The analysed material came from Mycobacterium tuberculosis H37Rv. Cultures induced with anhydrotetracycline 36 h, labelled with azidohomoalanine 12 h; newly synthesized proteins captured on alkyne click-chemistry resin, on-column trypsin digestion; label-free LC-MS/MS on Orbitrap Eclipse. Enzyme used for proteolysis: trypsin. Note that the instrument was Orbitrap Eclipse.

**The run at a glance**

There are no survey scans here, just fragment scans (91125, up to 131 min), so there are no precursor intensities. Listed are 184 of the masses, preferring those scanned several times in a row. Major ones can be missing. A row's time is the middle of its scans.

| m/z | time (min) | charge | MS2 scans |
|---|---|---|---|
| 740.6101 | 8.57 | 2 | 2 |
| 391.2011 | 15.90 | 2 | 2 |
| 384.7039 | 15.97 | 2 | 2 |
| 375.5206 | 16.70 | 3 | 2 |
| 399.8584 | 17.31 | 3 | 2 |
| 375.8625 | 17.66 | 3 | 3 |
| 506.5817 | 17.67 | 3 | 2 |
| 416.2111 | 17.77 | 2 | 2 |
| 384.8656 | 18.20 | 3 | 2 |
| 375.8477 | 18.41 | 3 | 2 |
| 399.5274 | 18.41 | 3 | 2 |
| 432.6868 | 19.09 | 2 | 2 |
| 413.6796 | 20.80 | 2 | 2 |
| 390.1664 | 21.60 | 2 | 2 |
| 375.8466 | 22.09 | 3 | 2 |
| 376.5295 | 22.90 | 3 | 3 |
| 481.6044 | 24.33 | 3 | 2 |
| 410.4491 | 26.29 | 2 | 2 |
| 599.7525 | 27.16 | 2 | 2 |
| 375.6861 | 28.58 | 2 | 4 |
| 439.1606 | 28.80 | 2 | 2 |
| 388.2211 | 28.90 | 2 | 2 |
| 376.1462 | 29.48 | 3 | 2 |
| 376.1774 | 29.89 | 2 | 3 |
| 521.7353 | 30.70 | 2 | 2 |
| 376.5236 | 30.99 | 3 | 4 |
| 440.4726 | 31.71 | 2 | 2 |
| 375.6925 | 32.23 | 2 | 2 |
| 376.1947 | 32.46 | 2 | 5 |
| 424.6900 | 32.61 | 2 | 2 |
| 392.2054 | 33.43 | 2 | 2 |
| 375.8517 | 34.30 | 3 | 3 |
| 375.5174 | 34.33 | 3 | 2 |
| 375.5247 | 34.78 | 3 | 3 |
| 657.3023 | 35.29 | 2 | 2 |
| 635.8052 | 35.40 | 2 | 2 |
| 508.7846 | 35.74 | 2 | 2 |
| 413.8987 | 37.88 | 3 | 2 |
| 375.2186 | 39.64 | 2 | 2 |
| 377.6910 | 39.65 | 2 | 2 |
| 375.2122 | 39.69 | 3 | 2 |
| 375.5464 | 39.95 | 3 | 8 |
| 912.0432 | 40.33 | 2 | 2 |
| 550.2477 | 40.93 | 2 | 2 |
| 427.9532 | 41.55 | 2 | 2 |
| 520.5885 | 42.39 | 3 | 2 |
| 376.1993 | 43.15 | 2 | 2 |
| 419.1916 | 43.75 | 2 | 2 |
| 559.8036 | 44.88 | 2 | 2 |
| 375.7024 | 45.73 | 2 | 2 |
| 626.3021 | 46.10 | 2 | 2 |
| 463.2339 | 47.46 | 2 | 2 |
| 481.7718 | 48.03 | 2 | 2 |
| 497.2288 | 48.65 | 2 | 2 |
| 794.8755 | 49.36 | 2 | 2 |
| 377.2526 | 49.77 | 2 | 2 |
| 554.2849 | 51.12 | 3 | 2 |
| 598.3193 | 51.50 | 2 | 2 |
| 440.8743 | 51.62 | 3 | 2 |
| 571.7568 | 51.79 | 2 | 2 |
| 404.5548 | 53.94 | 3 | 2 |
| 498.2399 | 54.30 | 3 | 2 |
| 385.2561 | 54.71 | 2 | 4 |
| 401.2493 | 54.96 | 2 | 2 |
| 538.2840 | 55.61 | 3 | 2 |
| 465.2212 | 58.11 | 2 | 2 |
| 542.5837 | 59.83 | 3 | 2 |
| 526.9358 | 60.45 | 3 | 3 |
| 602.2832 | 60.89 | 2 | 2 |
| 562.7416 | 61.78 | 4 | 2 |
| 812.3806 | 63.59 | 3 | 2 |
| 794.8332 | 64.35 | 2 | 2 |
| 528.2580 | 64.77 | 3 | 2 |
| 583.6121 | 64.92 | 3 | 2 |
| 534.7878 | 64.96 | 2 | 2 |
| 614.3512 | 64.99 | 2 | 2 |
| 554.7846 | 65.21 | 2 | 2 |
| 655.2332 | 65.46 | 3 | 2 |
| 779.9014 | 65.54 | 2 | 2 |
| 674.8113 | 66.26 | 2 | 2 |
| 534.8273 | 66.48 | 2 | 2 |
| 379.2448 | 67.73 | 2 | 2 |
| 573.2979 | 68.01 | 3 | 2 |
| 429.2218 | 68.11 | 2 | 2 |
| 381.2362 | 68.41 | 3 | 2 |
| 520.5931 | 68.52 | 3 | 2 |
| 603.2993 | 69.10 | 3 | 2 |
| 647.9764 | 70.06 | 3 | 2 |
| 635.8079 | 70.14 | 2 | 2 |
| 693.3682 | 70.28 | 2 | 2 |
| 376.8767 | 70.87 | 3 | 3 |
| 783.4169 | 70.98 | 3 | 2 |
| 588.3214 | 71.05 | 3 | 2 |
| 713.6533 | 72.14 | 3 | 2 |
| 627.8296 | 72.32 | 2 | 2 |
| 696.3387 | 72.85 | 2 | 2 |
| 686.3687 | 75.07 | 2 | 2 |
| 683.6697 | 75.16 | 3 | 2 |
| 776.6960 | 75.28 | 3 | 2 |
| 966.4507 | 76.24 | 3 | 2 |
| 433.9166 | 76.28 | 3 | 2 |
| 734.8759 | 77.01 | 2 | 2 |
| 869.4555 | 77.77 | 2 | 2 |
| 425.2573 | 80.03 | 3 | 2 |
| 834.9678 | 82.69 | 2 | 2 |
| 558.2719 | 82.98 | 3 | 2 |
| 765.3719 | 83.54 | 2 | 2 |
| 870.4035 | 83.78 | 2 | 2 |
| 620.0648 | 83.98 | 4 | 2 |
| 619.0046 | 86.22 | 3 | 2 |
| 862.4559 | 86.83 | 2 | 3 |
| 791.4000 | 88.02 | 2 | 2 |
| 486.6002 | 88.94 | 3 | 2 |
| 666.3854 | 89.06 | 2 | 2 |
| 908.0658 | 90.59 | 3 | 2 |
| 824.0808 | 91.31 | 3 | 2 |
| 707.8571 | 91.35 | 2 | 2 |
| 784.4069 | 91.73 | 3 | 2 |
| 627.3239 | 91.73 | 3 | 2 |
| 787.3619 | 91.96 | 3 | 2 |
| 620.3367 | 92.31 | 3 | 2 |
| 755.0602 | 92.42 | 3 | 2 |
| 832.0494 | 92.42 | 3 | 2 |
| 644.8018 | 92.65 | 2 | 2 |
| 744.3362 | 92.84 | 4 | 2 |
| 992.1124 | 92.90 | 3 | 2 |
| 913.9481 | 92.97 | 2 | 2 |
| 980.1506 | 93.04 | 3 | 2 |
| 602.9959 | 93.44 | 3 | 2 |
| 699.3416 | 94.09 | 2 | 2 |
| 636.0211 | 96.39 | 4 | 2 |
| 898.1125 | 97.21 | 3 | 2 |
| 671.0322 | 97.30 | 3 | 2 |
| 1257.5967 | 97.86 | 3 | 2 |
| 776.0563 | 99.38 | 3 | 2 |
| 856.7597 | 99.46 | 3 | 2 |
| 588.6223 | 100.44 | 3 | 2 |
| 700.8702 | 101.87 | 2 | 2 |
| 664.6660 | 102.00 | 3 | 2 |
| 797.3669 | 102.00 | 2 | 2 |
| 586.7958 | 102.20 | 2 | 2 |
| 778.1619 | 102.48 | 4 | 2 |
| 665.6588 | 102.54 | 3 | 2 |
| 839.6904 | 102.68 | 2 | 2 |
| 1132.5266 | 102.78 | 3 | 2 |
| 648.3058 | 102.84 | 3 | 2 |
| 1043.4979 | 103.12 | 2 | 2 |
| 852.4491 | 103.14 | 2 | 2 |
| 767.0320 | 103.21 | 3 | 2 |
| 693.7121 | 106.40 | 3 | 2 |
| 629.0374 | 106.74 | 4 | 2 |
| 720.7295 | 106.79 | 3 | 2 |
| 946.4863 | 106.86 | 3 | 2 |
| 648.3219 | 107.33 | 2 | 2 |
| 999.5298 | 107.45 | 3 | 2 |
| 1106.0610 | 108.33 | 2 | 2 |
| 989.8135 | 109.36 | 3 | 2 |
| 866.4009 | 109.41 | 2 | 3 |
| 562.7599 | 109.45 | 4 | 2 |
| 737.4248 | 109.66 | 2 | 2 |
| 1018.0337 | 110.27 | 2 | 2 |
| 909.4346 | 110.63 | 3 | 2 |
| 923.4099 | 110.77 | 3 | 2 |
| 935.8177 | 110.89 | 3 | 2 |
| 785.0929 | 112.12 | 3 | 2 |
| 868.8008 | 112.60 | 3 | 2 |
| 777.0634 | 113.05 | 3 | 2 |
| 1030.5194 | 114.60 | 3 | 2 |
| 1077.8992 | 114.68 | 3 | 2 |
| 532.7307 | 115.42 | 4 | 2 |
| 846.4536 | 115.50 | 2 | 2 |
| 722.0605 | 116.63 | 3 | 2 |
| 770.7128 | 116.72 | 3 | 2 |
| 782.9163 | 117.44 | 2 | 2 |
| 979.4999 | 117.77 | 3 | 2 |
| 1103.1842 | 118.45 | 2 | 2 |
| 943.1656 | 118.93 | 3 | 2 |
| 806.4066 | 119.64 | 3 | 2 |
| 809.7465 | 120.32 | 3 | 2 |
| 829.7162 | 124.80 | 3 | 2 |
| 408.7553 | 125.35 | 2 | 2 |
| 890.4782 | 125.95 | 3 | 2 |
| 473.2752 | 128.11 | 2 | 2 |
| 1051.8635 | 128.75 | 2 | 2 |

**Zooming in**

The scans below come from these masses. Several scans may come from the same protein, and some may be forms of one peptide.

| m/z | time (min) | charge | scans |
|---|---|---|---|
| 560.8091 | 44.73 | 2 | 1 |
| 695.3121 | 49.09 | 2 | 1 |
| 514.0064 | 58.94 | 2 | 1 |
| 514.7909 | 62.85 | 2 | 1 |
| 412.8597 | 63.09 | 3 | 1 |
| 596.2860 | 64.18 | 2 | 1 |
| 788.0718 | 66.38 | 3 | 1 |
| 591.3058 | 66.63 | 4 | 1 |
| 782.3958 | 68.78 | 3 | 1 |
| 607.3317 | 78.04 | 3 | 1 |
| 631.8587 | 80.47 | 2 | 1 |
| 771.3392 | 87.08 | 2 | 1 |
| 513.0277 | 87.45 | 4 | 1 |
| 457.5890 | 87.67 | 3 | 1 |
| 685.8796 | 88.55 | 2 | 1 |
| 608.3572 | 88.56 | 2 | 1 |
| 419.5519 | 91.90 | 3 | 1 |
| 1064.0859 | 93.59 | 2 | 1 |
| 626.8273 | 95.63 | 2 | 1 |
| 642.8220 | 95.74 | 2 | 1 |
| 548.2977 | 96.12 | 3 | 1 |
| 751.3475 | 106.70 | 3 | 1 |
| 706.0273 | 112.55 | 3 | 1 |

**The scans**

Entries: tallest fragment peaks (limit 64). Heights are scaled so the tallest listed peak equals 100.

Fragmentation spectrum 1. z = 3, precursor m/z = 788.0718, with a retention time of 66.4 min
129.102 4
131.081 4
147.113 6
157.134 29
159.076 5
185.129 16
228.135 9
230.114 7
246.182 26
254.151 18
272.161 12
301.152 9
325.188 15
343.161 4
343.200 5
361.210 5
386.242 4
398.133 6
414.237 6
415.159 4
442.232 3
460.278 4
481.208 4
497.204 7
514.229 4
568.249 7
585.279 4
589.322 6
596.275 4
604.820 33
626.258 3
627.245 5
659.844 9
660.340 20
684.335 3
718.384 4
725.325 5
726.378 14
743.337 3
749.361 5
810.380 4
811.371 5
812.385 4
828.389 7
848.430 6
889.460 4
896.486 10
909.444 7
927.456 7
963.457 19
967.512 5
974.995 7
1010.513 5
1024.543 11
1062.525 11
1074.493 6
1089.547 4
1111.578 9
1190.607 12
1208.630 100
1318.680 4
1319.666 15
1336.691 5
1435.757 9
Fragment ions:
147.113 y1
246.182 y2
361.210 y3
460.278 y4
589.322 y5
726.378 y6
896.486 y8
1024.543 y10
1111.578 y11
1208.630 y12
604.820 y12^2
1336.691 y13
1435.757 y14
718.384 y14^2
889.460 y18^2
974.995 y20^2
1010.513 y21^2
1089.547 y23^2
185.129 b2
272.161 b3
343.200 b4
414.237 b5
828.389 b10
927.456 b11
129.102 y1-18
1318.680 y13-18
1319.666 y13-17
659.844 y13-18^2
660.340 y13-17^2
254.151 b3-18
325.188 b4-18
810.380 b10-18
909.444 b11-18
157.134 a2
386.242 a5
131.081 internal-SA-28
159.076 internal-SA
228.135 internal-VQ
230.114 internal-SAA
343.161 internal-GDAV
481.208 internal-HEVD
ID: ALSAAGNGDAVVQPSGAGIHEVDVK (prob. 99%)
Source protein: Uncharacterized protein Rv0814c (sseC2, P0CG95)

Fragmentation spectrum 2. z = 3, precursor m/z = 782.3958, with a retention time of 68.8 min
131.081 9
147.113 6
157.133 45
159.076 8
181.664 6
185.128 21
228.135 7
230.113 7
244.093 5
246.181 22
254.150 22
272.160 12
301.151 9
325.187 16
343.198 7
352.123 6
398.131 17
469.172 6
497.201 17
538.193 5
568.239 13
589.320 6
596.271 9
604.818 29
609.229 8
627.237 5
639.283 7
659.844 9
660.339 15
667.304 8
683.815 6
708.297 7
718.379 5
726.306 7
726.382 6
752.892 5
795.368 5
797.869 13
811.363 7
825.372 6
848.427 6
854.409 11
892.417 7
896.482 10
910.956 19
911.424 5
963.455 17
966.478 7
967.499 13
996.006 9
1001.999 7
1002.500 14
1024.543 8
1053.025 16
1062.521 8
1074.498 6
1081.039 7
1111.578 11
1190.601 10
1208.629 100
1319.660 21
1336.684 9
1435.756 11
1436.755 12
Against scan 1, the neutral mass is about 17.03 Da lighter. The peaks in common include that scan's y8, y10, y11, y12, y12^2, y13, y14 and y14^2. Moved by the same mass, divided by the ion's charge: scan 1's b10 to 811.363, y20^2 to 966.478, y21^2 to 1001.999, y23^2 to 1081.039.
Fragment ions:
147.113 y1
246.181 y2
589.320 y5
726.382 y6
896.482 y8
1024.543 y10
1111.578 y11
1208.629 y12
604.818 y12^2
1336.684 y13
1435.756 y14
718.379 y14^2
966.478 y20^2
1001.999 y21^2
1081.039 y23^2
185.128 b2
272.160 b3
343.198 b4
811.363 b10
1319.660 y13-17
659.844 y13-18^2
660.339 y13-17^2
254.150 b3-18
325.187 b4-18
892.417 b11-18
157.133 a2
131.081 internal-SA-28
159.076 internal-SA
228.135 internal-VQ
230.113 internal-SAA
244.093 internal-GDA
1002.500 y21^2 iso1
1436.755 y14 iso1
ID: ALSAAGN[Ammonia-loss]GDAVVQPSGAGIHEVDVK (prob. 70%)
Source protein: Uncharacterized protein Rv0814c (sseC2, P0CG95), if the peptide is right

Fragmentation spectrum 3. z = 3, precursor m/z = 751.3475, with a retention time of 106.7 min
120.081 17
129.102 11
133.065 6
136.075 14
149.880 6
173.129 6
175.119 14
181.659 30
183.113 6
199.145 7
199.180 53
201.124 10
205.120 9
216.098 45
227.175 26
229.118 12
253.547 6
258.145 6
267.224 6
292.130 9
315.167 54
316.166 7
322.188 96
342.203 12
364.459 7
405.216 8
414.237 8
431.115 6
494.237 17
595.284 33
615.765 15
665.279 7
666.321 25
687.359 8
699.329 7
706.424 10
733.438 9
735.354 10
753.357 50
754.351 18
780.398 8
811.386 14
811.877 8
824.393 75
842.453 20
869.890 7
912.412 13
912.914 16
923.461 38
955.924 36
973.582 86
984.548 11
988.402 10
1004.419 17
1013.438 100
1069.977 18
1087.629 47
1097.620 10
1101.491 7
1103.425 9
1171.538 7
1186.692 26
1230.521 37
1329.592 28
Fragment ions:
175.119 y1
322.188 y2
494.237 y4
595.284 y5
666.321 y6
753.357 y7
824.393 y8
923.461 y9
811.386 y15^2
912.412 y17^2
955.924 y18^2
1013.438 y19^2
1069.977 y20^2
227.175 b2
342.203 b3
1230.521 b11
1329.592 b12
735.354 y7-18
1004.419 y19-18^2
199.180 a2
199.145 internal-VV
201.124 internal-LD-28
229.118 internal-LD
258.145 internal-VAS
120.081 immonium F
912.914 y17^2 iso1
ID: LLDSSDEFTAEVVASATGDFR, carrying a sodium ion in place of a proton (+21.982 Da) at an undetermined site (prob. 90%)
Source protein: Uncharacterized protein Rv0814c (sseC2, P0CG95)

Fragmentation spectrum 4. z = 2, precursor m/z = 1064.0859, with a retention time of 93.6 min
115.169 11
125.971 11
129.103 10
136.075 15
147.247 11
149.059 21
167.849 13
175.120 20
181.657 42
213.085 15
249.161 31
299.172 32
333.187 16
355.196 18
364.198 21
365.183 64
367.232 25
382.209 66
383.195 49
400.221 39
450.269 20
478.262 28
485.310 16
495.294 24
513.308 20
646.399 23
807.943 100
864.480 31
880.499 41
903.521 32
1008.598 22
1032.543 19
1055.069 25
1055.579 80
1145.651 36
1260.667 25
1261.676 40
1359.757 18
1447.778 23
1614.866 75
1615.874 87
Fragment ions:
175.120 y1
333.187 y3
646.399 y6
903.521 y8
1145.651 y10
1260.667 y11
1359.757 y12
1614.866 y15
807.943 y15^2
864.480 y16^2
299.172 b3
400.221 b4
513.308 b5
382.209 b4-18
383.195 b4-17
495.294 b5-18
485.310 a5
1055.069 precursor-18^2
1055.579 precursor-17^2
355.196 internal-PASV
1615.874 y15 iso1
ID: QGLTLPASVDLEKETVITGR (prob. 99%)
Source protein: Uncharacterized protein Rv0814c (sseC2, P0CG95)

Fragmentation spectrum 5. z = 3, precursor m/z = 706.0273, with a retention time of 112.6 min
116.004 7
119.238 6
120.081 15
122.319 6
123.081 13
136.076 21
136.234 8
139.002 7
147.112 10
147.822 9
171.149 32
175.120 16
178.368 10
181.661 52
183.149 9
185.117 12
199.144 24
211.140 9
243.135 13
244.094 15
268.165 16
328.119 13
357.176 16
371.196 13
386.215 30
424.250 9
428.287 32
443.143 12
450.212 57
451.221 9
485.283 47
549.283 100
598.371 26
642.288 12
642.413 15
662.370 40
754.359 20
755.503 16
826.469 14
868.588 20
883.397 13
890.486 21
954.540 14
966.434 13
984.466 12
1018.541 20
Fragment ions: nothing assigned
ID: not identified
Some peaks fit a peptide that may have been co-isolated: VVDPDDIETLQDLIVGAM[Oxidation]R, charge 3, m/z 705.69; its peaks: y1 175.120, b2 199.144, y4 450.212, y5 549.283, y6 662.370, b7 754.359, y9 1018.541

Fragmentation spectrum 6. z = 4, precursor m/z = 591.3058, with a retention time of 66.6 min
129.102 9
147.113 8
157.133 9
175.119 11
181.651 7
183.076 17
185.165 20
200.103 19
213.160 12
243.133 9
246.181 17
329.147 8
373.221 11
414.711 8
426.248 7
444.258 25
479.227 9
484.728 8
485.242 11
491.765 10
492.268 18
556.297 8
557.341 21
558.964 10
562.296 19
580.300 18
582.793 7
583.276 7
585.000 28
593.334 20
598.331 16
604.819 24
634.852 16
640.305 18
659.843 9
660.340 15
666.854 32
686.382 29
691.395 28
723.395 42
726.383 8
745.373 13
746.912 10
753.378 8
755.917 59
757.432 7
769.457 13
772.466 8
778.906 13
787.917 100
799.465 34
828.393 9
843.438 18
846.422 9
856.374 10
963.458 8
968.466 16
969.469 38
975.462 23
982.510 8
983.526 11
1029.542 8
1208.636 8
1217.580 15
Same neutral mass as scan 1, in a different charge state and at about the same time. The peaks in common include scan 1's b10, y1, y2, y6, y12 and y12^2.
Fragment ions:
147.113 y1
246.181 y2
726.383 y6
556.297 y11^2
1208.636 y12
604.819 y12^2
828.393 b10
129.102 y1-18
659.843 y13-18^2
660.340 y13-17^2
157.133 a2
ID: ALSAAGNGDAVVQPSGAGIHEVDVK (prob. 90%)
Source protein: Uncharacterized protein Rv0814c (sseC2, P0CG95)

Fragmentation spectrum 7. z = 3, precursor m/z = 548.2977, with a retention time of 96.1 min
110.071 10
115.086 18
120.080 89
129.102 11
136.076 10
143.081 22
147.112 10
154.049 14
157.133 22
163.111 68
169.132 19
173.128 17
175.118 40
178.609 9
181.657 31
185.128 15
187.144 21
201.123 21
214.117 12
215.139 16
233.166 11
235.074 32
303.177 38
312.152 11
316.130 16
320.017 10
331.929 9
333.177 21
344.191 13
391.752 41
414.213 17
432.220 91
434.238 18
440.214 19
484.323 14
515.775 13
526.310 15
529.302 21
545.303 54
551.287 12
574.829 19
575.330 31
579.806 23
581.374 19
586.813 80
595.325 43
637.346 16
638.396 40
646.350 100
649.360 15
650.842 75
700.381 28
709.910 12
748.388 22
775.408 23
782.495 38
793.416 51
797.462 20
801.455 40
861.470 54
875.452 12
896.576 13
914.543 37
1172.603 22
Fragment ions:
175.118 y1
484.323 y4
581.374 y5
638.396 y6
801.455 y7
914.543 y8
526.310 y9^2
574.829 y10^2
235.074 b2
414.213 internal-HLY
110.071 immonium H
120.080 immonium F
136.076 immonium Y
ID: SM[Oxidation]LFPHLYGPLPVR (prob. 99%)
Source protein: Glutathione S-transferase domain-containing protein (Rv2705c, O07206)

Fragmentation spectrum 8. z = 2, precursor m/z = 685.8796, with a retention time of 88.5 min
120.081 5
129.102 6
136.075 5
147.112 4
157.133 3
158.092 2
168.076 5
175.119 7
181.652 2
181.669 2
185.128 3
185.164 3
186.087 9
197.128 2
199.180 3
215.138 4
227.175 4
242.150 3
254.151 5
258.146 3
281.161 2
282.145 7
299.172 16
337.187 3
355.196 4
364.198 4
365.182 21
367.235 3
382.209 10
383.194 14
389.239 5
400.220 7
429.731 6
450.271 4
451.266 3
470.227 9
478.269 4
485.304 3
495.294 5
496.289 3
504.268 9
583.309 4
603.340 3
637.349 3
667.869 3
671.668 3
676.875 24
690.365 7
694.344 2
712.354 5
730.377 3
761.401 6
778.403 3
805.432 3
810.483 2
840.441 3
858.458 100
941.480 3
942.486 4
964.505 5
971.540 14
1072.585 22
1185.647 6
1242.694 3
Against scan 4, the neutral mass is about 756.41 Da lighter. Recurring here: scan 4's b3 and b4. Moved by the same mass, divided by the ion's charge: scan 4's y8 to 147.112 (y1 here), y10 to 389.239 (y3 here), y12 to 603.340 (y5 here), y15 to 858.458 (y8 here), y15^2 to 429.731 (y8^2 here).
Fragment ions:
147.112 y1
389.239 y3
504.268 y4
603.340 y5
690.365 y6
761.401 y7
858.458 y8
429.731 y8^2
971.540 y9
1072.585 y10
1242.694 y12
186.087 b2
299.172 b3
400.220 b4
129.102 y1-18
258.146 y2-18
840.441 y8-18
168.076 b2-18
281.161 b3-18
282.145 b3-17
382.209 b4-18
383.194 b4-17
495.294 b5-18
964.505 b10-18
158.092 a2
676.875 precursor-18^2
197.128 internal-LT-18
215.138 internal-LT
355.196 internal-PASV
470.227 internal-PASVD
583.309 internal-PASVDL
ID: QGLTLPASVDLEK (prob. 99%)
Source protein: Uncharacterized protein Rv0814c (sseC2, P0CG95)

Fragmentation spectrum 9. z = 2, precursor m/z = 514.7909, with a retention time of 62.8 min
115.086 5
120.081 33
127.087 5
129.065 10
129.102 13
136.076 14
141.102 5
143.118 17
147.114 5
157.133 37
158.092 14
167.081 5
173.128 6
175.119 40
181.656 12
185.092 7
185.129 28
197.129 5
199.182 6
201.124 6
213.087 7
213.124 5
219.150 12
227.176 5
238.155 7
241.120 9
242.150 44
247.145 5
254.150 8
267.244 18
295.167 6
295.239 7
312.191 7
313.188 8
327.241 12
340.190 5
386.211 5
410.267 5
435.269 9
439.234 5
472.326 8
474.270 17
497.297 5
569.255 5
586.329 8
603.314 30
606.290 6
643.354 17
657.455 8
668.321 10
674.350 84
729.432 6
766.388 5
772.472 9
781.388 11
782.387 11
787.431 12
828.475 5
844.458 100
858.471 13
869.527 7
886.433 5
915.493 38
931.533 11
Fragment ions:
175.119 y1
474.270 y4
603.314 y5
674.350 y6
787.431 y7
844.458 y8
915.493 y9
185.129 b2
242.150 b3
158.092 y1-17
386.211 y3-17
157.133 a2
129.065 internal-AG
313.188 internal-AGLA
ID: LAGLAEAVER (prob. 99%)
Source protein: Glutamate 5-kinase (proB, P9WHU9)

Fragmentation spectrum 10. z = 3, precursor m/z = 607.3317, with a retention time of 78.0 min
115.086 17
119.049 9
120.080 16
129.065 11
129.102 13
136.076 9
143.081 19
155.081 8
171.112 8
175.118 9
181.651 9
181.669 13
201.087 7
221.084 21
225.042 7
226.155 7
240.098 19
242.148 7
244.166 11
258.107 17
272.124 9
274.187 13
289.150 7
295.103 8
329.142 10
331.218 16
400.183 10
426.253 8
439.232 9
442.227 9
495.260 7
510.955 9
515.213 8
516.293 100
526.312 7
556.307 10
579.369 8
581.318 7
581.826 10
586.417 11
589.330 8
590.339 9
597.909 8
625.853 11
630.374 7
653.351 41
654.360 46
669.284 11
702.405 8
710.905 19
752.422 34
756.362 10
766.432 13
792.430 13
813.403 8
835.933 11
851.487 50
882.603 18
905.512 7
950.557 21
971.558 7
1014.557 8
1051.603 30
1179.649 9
Fragment ions:
175.118 y1
516.293 y4
653.351 y5
752.422 y6
851.487 y7
950.557 y8
1051.603 y9
590.339 y10^2
625.853 y11^2
654.360 y12^2
710.905 y13^2
143.081 b2
272.124 b3
400.183 b4
581.826 y10-17^2
495.260 b5-18
115.086 a2
129.065 internal-GA
171.112 internal-LG
201.087 internal-AE
240.098 internal-EQ-18
242.148 internal-QL
258.107 internal-EQ
442.227 internal-AEQL
120.080 immonium F
ID: AAEQLGAQTVVVHPPFR (prob. 99%)
Source protein: Uncharacterized protein Rv0498 (Rv0498, P9WKU1)

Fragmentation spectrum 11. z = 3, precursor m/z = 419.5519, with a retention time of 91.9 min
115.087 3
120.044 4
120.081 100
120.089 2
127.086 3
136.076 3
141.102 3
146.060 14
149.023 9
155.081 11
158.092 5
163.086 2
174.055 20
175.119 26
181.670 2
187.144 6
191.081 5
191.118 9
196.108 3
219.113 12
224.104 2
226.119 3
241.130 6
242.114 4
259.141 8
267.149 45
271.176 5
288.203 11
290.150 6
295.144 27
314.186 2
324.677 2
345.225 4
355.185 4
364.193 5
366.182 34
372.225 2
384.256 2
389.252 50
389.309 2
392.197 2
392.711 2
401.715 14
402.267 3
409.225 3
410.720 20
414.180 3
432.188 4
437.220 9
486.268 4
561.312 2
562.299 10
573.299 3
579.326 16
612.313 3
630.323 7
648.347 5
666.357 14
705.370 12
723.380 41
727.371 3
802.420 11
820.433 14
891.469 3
Fragment ions:
175.119 y1
288.203 y2
389.252 y3
579.326 y4
666.357 y5
723.380 y6
820.433 y7
410.720 y7^2
891.469 y8
295.144 b2
366.182 b3
437.220 b4
158.092 y1-17
271.176 y2-17
372.225 y3-17
561.312 y4-18
562.299 y4-17
648.347 y5-18
324.677 y5-18^2
705.370 y6-18
802.420 y7-18
401.715 y7-18^2
267.149 a2
409.225 a4
127.086 internal-PG-28
155.081 internal-PG
191.118 internal-FA-28
219.113 internal-FA
224.104 internal-PGS-18
226.119 internal-APG
242.114 internal-PGS
290.150 internal-FAA
432.188 internal-PGSW[Trp->Kynurenin]
120.081 immonium F
ID: FFAAPGSW[Trp->Kynurenin]TLR (prob. 90%)
Source protein: Uncharacterized protein Rv0814c (sseC2, P0CG95)

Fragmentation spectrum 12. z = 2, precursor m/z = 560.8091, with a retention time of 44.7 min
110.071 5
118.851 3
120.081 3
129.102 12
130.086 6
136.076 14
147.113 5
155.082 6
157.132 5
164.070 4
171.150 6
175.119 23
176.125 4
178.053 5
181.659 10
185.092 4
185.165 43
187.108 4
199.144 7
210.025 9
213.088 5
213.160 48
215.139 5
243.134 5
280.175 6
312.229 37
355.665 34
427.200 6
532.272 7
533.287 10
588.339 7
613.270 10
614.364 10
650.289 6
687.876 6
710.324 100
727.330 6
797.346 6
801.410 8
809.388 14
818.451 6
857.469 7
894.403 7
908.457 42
Fragment ions:
175.119 y1
427.200 y3
613.270 y5
710.324 y6
355.665 y6^2
809.388 y7
908.457 y8
213.160 b2
312.229 b3
185.165 a2
155.082 internal-PG
171.150 internal-VV-28
199.144 internal-VV
110.071 immonium H
ID: LVVVPGEHDR (prob. 99%)
Source protein: Iron-dependent extradiol dioxygenase (hsaC, P9WNW7)

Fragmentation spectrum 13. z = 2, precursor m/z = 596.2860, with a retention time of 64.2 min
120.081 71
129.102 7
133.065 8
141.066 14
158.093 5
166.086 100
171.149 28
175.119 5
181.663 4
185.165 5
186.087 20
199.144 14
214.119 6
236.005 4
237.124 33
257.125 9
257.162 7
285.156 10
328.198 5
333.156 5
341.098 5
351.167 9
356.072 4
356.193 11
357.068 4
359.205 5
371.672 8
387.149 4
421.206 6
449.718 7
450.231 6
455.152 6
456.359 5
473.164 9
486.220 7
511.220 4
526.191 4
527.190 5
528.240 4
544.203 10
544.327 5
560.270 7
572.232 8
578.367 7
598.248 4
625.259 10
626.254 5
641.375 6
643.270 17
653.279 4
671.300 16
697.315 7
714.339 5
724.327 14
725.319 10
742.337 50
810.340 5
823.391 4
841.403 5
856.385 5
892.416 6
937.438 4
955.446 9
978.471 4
Fragment ions:
166.086 y1
237.124 y2
351.167 y4
450.231 y5
199.144 b2
486.220 b5
671.300 b7
742.337 b8
841.403 b9
955.446 b11
333.156 y4-18
724.327 b8-18
823.391 b9-18
937.438 b11-18
171.149 a2
714.339 a8
158.093 internal-GQ-28
186.087 internal-GQ
214.119 internal-VGG
257.125 internal-GQA
285.156 internal-AVGG
356.193 internal-GQAV
387.149 internal-VDGD
120.081 immonium F
ID: VVDGDGQAVGGAF (prob. 99%)
Source protein: Uncharacterized protein Rv0814c (sseC2, P0CG95)

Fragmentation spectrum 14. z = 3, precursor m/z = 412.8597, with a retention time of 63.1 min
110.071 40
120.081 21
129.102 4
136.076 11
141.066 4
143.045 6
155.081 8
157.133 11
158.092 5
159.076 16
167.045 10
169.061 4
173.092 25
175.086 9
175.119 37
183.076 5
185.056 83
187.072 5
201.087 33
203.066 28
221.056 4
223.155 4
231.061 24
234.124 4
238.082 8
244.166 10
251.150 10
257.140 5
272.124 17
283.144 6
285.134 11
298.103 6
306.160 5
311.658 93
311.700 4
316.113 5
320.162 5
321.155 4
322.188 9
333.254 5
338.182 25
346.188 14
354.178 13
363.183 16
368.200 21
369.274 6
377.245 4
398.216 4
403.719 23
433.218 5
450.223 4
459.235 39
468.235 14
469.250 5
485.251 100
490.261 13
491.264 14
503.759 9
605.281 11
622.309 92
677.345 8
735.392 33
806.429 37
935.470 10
Fragment ions:
175.119 y1
338.182 y2
485.251 y3
622.309 y4
311.658 y4^2
735.392 y5
368.200 y5^2
806.429 y6
403.719 y6^2
935.470 y7
468.235 y7^2
503.759 y8^2
231.061 b2
158.092 y1-17
321.155 y2-17
605.281 y4-17
459.235 y7-18^2
203.066 a2
159.076 internal-DA-28
173.092 internal-AE-28
183.076 internal-AE-18
187.072 internal-DA
201.087 internal-AE
223.155 internal-LH-28
251.150 internal-LH
257.140 internal-HF-28
272.124 internal-AEA
285.134 internal-HF
298.103 internal-DAE-18
316.113 internal-DAE
322.188 internal-ALH
398.216 internal-LHF
110.071 immonium H
120.081 immonium F
136.076 immonium Y
ID: DDAEALHFYR (prob. 99%)
Source protein: Iron-dependent extradiol dioxygenase (hsaC, P9WNW7)

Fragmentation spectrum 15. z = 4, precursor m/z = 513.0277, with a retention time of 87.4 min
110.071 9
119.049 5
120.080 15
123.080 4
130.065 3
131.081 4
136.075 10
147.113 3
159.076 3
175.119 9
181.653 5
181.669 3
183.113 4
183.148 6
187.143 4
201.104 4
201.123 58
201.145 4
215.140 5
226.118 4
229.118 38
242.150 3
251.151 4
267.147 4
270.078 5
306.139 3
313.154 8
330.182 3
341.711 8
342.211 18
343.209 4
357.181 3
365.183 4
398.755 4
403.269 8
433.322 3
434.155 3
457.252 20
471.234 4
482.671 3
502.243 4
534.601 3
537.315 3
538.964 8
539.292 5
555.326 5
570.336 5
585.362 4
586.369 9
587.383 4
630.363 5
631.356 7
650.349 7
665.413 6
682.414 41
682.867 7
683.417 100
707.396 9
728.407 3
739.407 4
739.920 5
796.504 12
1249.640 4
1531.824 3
Fragment ions:
175.119 y1
457.252 y4
570.336 y5
707.396 y6
682.867 y12^2
739.407 y13^2
538.964 y14^3
159.076 b2
131.081 a2
110.071 immonium H
136.075 immonium Y
ID: TGYIHLSTLEQVHLPANR (prob. 90%)
Source protein: Glutathione S-transferase domain-containing protein (Rv2705c, O07206)

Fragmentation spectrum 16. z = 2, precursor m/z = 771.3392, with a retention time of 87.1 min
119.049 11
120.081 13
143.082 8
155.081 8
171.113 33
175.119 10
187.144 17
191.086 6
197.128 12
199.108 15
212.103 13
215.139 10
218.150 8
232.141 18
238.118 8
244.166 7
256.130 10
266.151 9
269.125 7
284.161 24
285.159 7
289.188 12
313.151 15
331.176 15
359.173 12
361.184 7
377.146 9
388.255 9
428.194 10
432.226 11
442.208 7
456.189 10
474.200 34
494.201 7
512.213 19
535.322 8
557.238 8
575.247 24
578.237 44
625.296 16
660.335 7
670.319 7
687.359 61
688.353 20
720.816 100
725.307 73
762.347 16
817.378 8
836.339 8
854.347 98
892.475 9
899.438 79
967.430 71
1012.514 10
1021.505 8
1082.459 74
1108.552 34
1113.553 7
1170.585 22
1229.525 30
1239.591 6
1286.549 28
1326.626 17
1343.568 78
Fragment ions:
175.119 y1
232.141 y2
361.184 y3
578.237 y5
725.307 y6
854.347 y7
967.430 y8
1082.459 y9
1229.525 y10
1286.549 y11
1343.568 y12
720.816 y13^2
199.108 b2
256.130 b3
313.151 b4
575.247 b6
817.378 b8
836.339 y7-18
238.118 b3-18
442.208 b5-18
557.238 b6-18
670.319 b7-18
171.113 a2
285.159 a4
155.081 internal-PG
212.103 internal-PGG
359.173 internal-PGGF
377.146 internal-GGFD
474.200 internal-PGGFD
120.081 immonium F
ID: TPGGFDIEFGC[Carbamidomethyl]EGR (prob. 99%)
Source protein: Iron-dependent extradiol dioxygenase (hsaC, P9WNW7)

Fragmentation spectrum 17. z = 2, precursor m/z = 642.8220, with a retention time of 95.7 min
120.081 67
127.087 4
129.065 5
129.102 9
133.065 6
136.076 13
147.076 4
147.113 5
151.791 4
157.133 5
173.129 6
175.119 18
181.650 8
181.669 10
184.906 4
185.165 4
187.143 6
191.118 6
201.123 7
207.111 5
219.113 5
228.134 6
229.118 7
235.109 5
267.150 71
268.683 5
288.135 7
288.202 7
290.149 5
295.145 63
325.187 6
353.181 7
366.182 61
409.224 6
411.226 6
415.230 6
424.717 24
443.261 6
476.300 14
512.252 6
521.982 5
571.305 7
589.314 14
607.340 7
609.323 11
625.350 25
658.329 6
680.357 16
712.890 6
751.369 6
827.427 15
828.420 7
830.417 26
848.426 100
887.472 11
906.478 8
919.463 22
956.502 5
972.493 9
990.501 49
Against scan 11, this peptide measures about 28.00 Da heavier. Recurring here: scan 11's b2, b3, y1 and y2. Shifted by that mass, divided by the ion's charge: scan 11's y6 to 751.369, y7 to 848.426, y7^2 to 424.717, y8 to 919.463.
Fragment ions:
175.119 y1
288.202 y2
751.369 y6
848.426 y7
424.717 y7^2
919.463 y8
990.501 y9
295.145 b2
366.182 b3
589.314 y4-18
830.417 y7-18
972.493 y9-18
267.150 a2
191.118 internal-FA-28
219.113 internal-FA
290.149 internal-FAA
120.081 immonium F
ID: FFAAPGSW[Dioxidation]TLR (prob. 85%)
Source protein: Uncharacterized protein Rv0814c (sseC2, P0CG95)

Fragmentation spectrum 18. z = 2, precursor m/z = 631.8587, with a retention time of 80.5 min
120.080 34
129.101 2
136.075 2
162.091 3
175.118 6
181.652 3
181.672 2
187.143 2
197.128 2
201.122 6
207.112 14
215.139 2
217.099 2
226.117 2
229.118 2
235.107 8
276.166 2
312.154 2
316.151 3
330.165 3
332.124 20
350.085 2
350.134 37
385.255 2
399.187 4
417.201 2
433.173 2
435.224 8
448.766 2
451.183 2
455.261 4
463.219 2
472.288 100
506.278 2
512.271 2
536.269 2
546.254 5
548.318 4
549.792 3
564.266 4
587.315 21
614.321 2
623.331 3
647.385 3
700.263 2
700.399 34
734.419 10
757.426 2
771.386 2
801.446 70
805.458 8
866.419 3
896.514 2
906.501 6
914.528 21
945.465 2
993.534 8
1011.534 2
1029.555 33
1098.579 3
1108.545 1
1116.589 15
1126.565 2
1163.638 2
Fragment ions:
175.118 y1
385.255 y3
548.318 y4
647.385 y5
734.419 y6
805.458 y7
906.501 y8
993.534 y9
1163.638 y11
129.101 a2
136.075 immonium Y
ID: VGLSTASVYPLR (prob. 90%)
Source protein: Uncharacterized protein Rv0498 (Rv0498, P9WKU1)

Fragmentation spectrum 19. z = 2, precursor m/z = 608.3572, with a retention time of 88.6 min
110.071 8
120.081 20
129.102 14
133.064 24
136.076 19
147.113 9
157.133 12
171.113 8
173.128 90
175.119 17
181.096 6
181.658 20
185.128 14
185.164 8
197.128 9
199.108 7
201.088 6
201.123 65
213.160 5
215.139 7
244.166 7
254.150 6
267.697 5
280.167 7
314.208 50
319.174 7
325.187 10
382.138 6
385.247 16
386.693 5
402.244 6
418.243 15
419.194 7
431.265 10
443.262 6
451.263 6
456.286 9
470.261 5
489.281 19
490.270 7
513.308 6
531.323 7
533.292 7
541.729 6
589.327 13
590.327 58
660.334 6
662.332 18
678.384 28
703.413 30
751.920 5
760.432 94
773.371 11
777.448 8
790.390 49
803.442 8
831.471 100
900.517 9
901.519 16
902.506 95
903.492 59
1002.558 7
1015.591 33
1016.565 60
Fragment ions:
175.119 y1
319.174 y3
418.243 y4
489.281 y5
590.327 y6
703.413 y7
760.432 y8
831.471 y9
902.506 y10
1015.591 y11
201.123 b2
314.208 b3
385.247 b4
456.286 b5
513.308 b6
173.128 a2
157.133 internal-LA-28
171.113 internal-GI
185.128 internal-LA
197.128 internal-IT-18
215.139 internal-IT
ID: SLLAAGITAVSGR (prob. 99%)
Source protein: Glutamate 5-kinase (proB, P9WHU9)
Further peaks fit a co-eluting peptide: TVLIQEMINR, charge 2, m/z 608.84; its peaks: y4 533.292, y5 662.332, y6 790.390, y8 1016.565

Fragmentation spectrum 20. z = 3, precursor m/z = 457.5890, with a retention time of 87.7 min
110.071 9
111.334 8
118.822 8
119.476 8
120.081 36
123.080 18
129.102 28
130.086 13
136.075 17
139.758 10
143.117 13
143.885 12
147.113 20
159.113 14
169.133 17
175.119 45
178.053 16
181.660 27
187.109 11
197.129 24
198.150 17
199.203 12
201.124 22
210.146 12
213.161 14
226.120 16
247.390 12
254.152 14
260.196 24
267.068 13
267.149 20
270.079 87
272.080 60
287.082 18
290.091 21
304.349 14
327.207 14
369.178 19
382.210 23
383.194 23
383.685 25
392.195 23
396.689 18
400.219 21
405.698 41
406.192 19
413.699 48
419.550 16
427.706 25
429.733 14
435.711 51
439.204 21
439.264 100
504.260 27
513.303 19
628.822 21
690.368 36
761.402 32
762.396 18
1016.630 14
The same neutral mass as scan 8, in a different charge state. Shared peaks include that scan's b4, y1, y4, y6, y7 and y8^2.
Fragment ions:
147.113 y1
504.260 y4
690.368 y6
761.402 y7
429.733 y8^2
400.219 b4
513.303 b5
129.102 y1-18
130.086 y1-17
382.210 b4-18
383.194 b4-17
ID: QGLTLPASVDLEK (prob. 98%)
Source protein: Uncharacterized protein Rv0814c (sseC2, P0CG95)

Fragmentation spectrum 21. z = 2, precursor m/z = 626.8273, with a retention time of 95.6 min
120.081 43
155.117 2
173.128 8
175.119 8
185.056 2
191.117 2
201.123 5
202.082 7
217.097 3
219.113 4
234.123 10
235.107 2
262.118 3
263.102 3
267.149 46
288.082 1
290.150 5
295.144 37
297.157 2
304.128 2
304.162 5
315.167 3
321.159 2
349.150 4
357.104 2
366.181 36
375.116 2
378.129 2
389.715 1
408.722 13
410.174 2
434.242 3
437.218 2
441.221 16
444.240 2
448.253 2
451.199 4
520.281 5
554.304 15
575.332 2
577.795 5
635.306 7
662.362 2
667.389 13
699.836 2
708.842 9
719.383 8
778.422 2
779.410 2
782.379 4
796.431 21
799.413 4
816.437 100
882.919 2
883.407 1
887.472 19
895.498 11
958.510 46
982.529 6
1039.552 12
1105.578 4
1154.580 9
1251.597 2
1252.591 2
Relative to scan 11, the neutral mass is about 3.99 Da lighter. Shared peaks include scan 11's b2, b3, b4 and y1. Shifted by that mass, divided by the ion's charge: scan 11's y4 to 575.332, y5 to 662.362, y6 to 719.383, y7 to 816.437, y7^2 to 408.722.
Fragment ions:
175.119 y1
575.332 y4
662.362 y5
719.383 y6
816.437 y7
408.722 y7^2
887.472 y8
444.240 y8^2
958.510 y9
1105.578 y10
295.144 b2
366.181 b3
437.218 b4
799.413 y7-17
267.149 a2
191.117 internal-FA-28
219.113 internal-FA
290.150 internal-FAA
297.157 internal-AAPG
120.081 immonium F
ID: FFAAPGSWTLR (prob. 99%)
Source protein: Uncharacterized protein Rv0814c (sseC2, P0CG95)
Further peaks fit a co-eluting peptide: LSNFFDDGSVELLHER, charge 3, m/z 626.64; its peaks: b2 201.123, y2 304.162, b3 315.167, y3 441.221, y4 554.304, y5 667.389, y6 796.431, y7 895.498, y8 982.529, y9 1039.552, y10 1154.580

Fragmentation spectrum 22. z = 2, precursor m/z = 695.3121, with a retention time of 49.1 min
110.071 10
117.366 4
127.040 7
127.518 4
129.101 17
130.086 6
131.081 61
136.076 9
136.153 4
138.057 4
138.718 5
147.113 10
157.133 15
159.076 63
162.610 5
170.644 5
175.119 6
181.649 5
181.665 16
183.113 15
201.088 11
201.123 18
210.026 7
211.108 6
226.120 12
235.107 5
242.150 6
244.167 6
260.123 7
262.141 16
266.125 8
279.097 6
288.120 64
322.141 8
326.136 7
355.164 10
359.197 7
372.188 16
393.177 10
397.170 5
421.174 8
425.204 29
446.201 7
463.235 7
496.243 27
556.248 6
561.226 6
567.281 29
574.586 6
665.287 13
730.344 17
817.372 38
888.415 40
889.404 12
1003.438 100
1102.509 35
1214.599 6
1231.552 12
Fragment ions:
147.113 y1
262.141 y2
425.204 y3
496.243 y4
567.281 y5
730.344 y6
817.372 y7
888.415 y8
1003.438 y9
1102.509 y10
1231.552 y11
159.076 b2
288.120 b3
129.101 y1-18
130.086 y1-17
131.081 a2
260.123 a3
201.088 internal-AE
235.107 internal-YA
279.097 internal-YD
322.141 internal-ASY
393.177 internal-ASYA
421.174 internal-AAYD
136.076 immonium Y
ID: SAEVDASYAAYDK (prob. 99%)
Source protein: Antitoxin MazE5 (mazE5, P9WJ89)

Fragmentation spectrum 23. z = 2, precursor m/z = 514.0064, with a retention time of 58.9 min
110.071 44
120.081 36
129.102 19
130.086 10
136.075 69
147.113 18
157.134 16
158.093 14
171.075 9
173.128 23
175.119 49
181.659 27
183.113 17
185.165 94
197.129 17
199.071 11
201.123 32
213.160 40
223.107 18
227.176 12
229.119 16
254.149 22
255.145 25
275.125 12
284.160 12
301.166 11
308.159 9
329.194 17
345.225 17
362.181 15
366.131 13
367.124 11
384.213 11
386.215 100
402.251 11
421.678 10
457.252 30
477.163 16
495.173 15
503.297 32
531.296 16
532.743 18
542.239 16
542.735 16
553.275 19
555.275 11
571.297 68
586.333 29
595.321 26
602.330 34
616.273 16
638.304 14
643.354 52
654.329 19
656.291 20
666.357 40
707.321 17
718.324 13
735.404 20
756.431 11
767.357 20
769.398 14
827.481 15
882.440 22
Fragment ions: nothing assigned
ID: no reliable match
Some peaks fit a peptide that may have been co-isolated: IVESYDLM[Oxidation]NAGGPR, charge 3, m/z 513.25; its peaks: y1 175.119, b2 213.160, y3 329.194, y4 386.215, y5 457.252, y6 571.297, b6 707.321

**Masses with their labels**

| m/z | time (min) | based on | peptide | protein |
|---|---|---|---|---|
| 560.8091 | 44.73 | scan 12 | LVVVPGEHDR | hsaC |
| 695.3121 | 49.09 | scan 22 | SAEVDASYAAYDK | mazE5 |
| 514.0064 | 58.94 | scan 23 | unknown | - |
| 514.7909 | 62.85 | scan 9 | LAGLAEAVER | proB |
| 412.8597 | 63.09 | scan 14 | DDAEALHFYR | hsaC |
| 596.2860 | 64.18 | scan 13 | VVDGDGQAVGGAF | sseC2 |
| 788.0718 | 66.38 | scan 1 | ALSAAGNGDAVVQPSGAGIHEVDVK | sseC2 |
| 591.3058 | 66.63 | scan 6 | ALSAAGNGDAVVQPSGAGIHEVDVK | sseC2 |
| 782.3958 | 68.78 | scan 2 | ALSAAGN[Ammonia-loss]GDAVVQPSGAGIHEVDVK (uncertain) | sseC2, if the peptide is right |
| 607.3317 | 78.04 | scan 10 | AAEQLGAQTVVVHPPFR | Rv0498 |
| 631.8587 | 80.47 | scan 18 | VGLSTASVYPLR | Rv0498 |
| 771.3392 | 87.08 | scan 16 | TPGGFDIEFGC[Carbamidomethyl]EGR | hsaC |
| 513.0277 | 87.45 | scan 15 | TGYIHLSTLEQVHLPANR | Glutathione S-transferase domain-containing protein (O07206) |
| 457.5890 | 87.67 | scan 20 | QGLTLPASVDLEK | sseC2 |
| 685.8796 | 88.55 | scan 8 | QGLTLPASVDLEK | sseC2 |
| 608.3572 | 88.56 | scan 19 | SLLAAGITAVSGR | proB |
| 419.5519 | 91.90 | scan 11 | FFAAPGSW[Trp->Kynurenin]TLR | sseC2 |
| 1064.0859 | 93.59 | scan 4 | QGLTLPASVDLEKETVITGR | sseC2 |
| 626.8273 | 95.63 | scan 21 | FFAAPGSWTLR | sseC2 |
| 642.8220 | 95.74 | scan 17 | FFAAPGSW[Dioxidation]TLR | sseC2 |
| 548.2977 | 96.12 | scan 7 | SM[Oxidation]LFPHLYGPLPVR | Glutathione S-transferase domain-containing protein (O07206) |
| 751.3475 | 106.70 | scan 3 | LLDSSDEFTAEVVASATGDFR, carrying a sodium ion in place of a proton (+21.982 Da) at an undetermined site | sseC2 |
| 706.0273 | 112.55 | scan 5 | unknown | - |

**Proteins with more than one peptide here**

- Scans 1, 3, 4, 6, 8, 11, 13, 17, 20 and 21: 6 peptides of Uncharacterized protein Rv0814c (sseC2, P0CG95). These scans cover residues 7-39 and 42-98 of its 100 residues. Scan 2 may belong here too.
- Scans 7 and 15: 2 peptides of Glutathione S-transferase domain-containing protein (Rv2705c, O07206). These scans cover residues 35-52 and 86-99 of its 129 residues.
- Scans 9 and 19: 2 peptides of Glutamate 5-kinase (proB, P9WHU9). These scans cover residues 36-45 and 299-311 of its 376 residues.
- Scans 10 and 18: 2 peptides of Uncharacterized protein Rv0498 (Rv0498, P9WKU1). These scans cover residues 7-18 and 90-106 of its 280 residues.
- Scans 12, 14 and 16: 3 peptides of Iron-dependent extradiol dioxygenase (hsaC, P9WNW7). These scans cover residues 51-60, 152-161 and 259-272 of its 300 residues.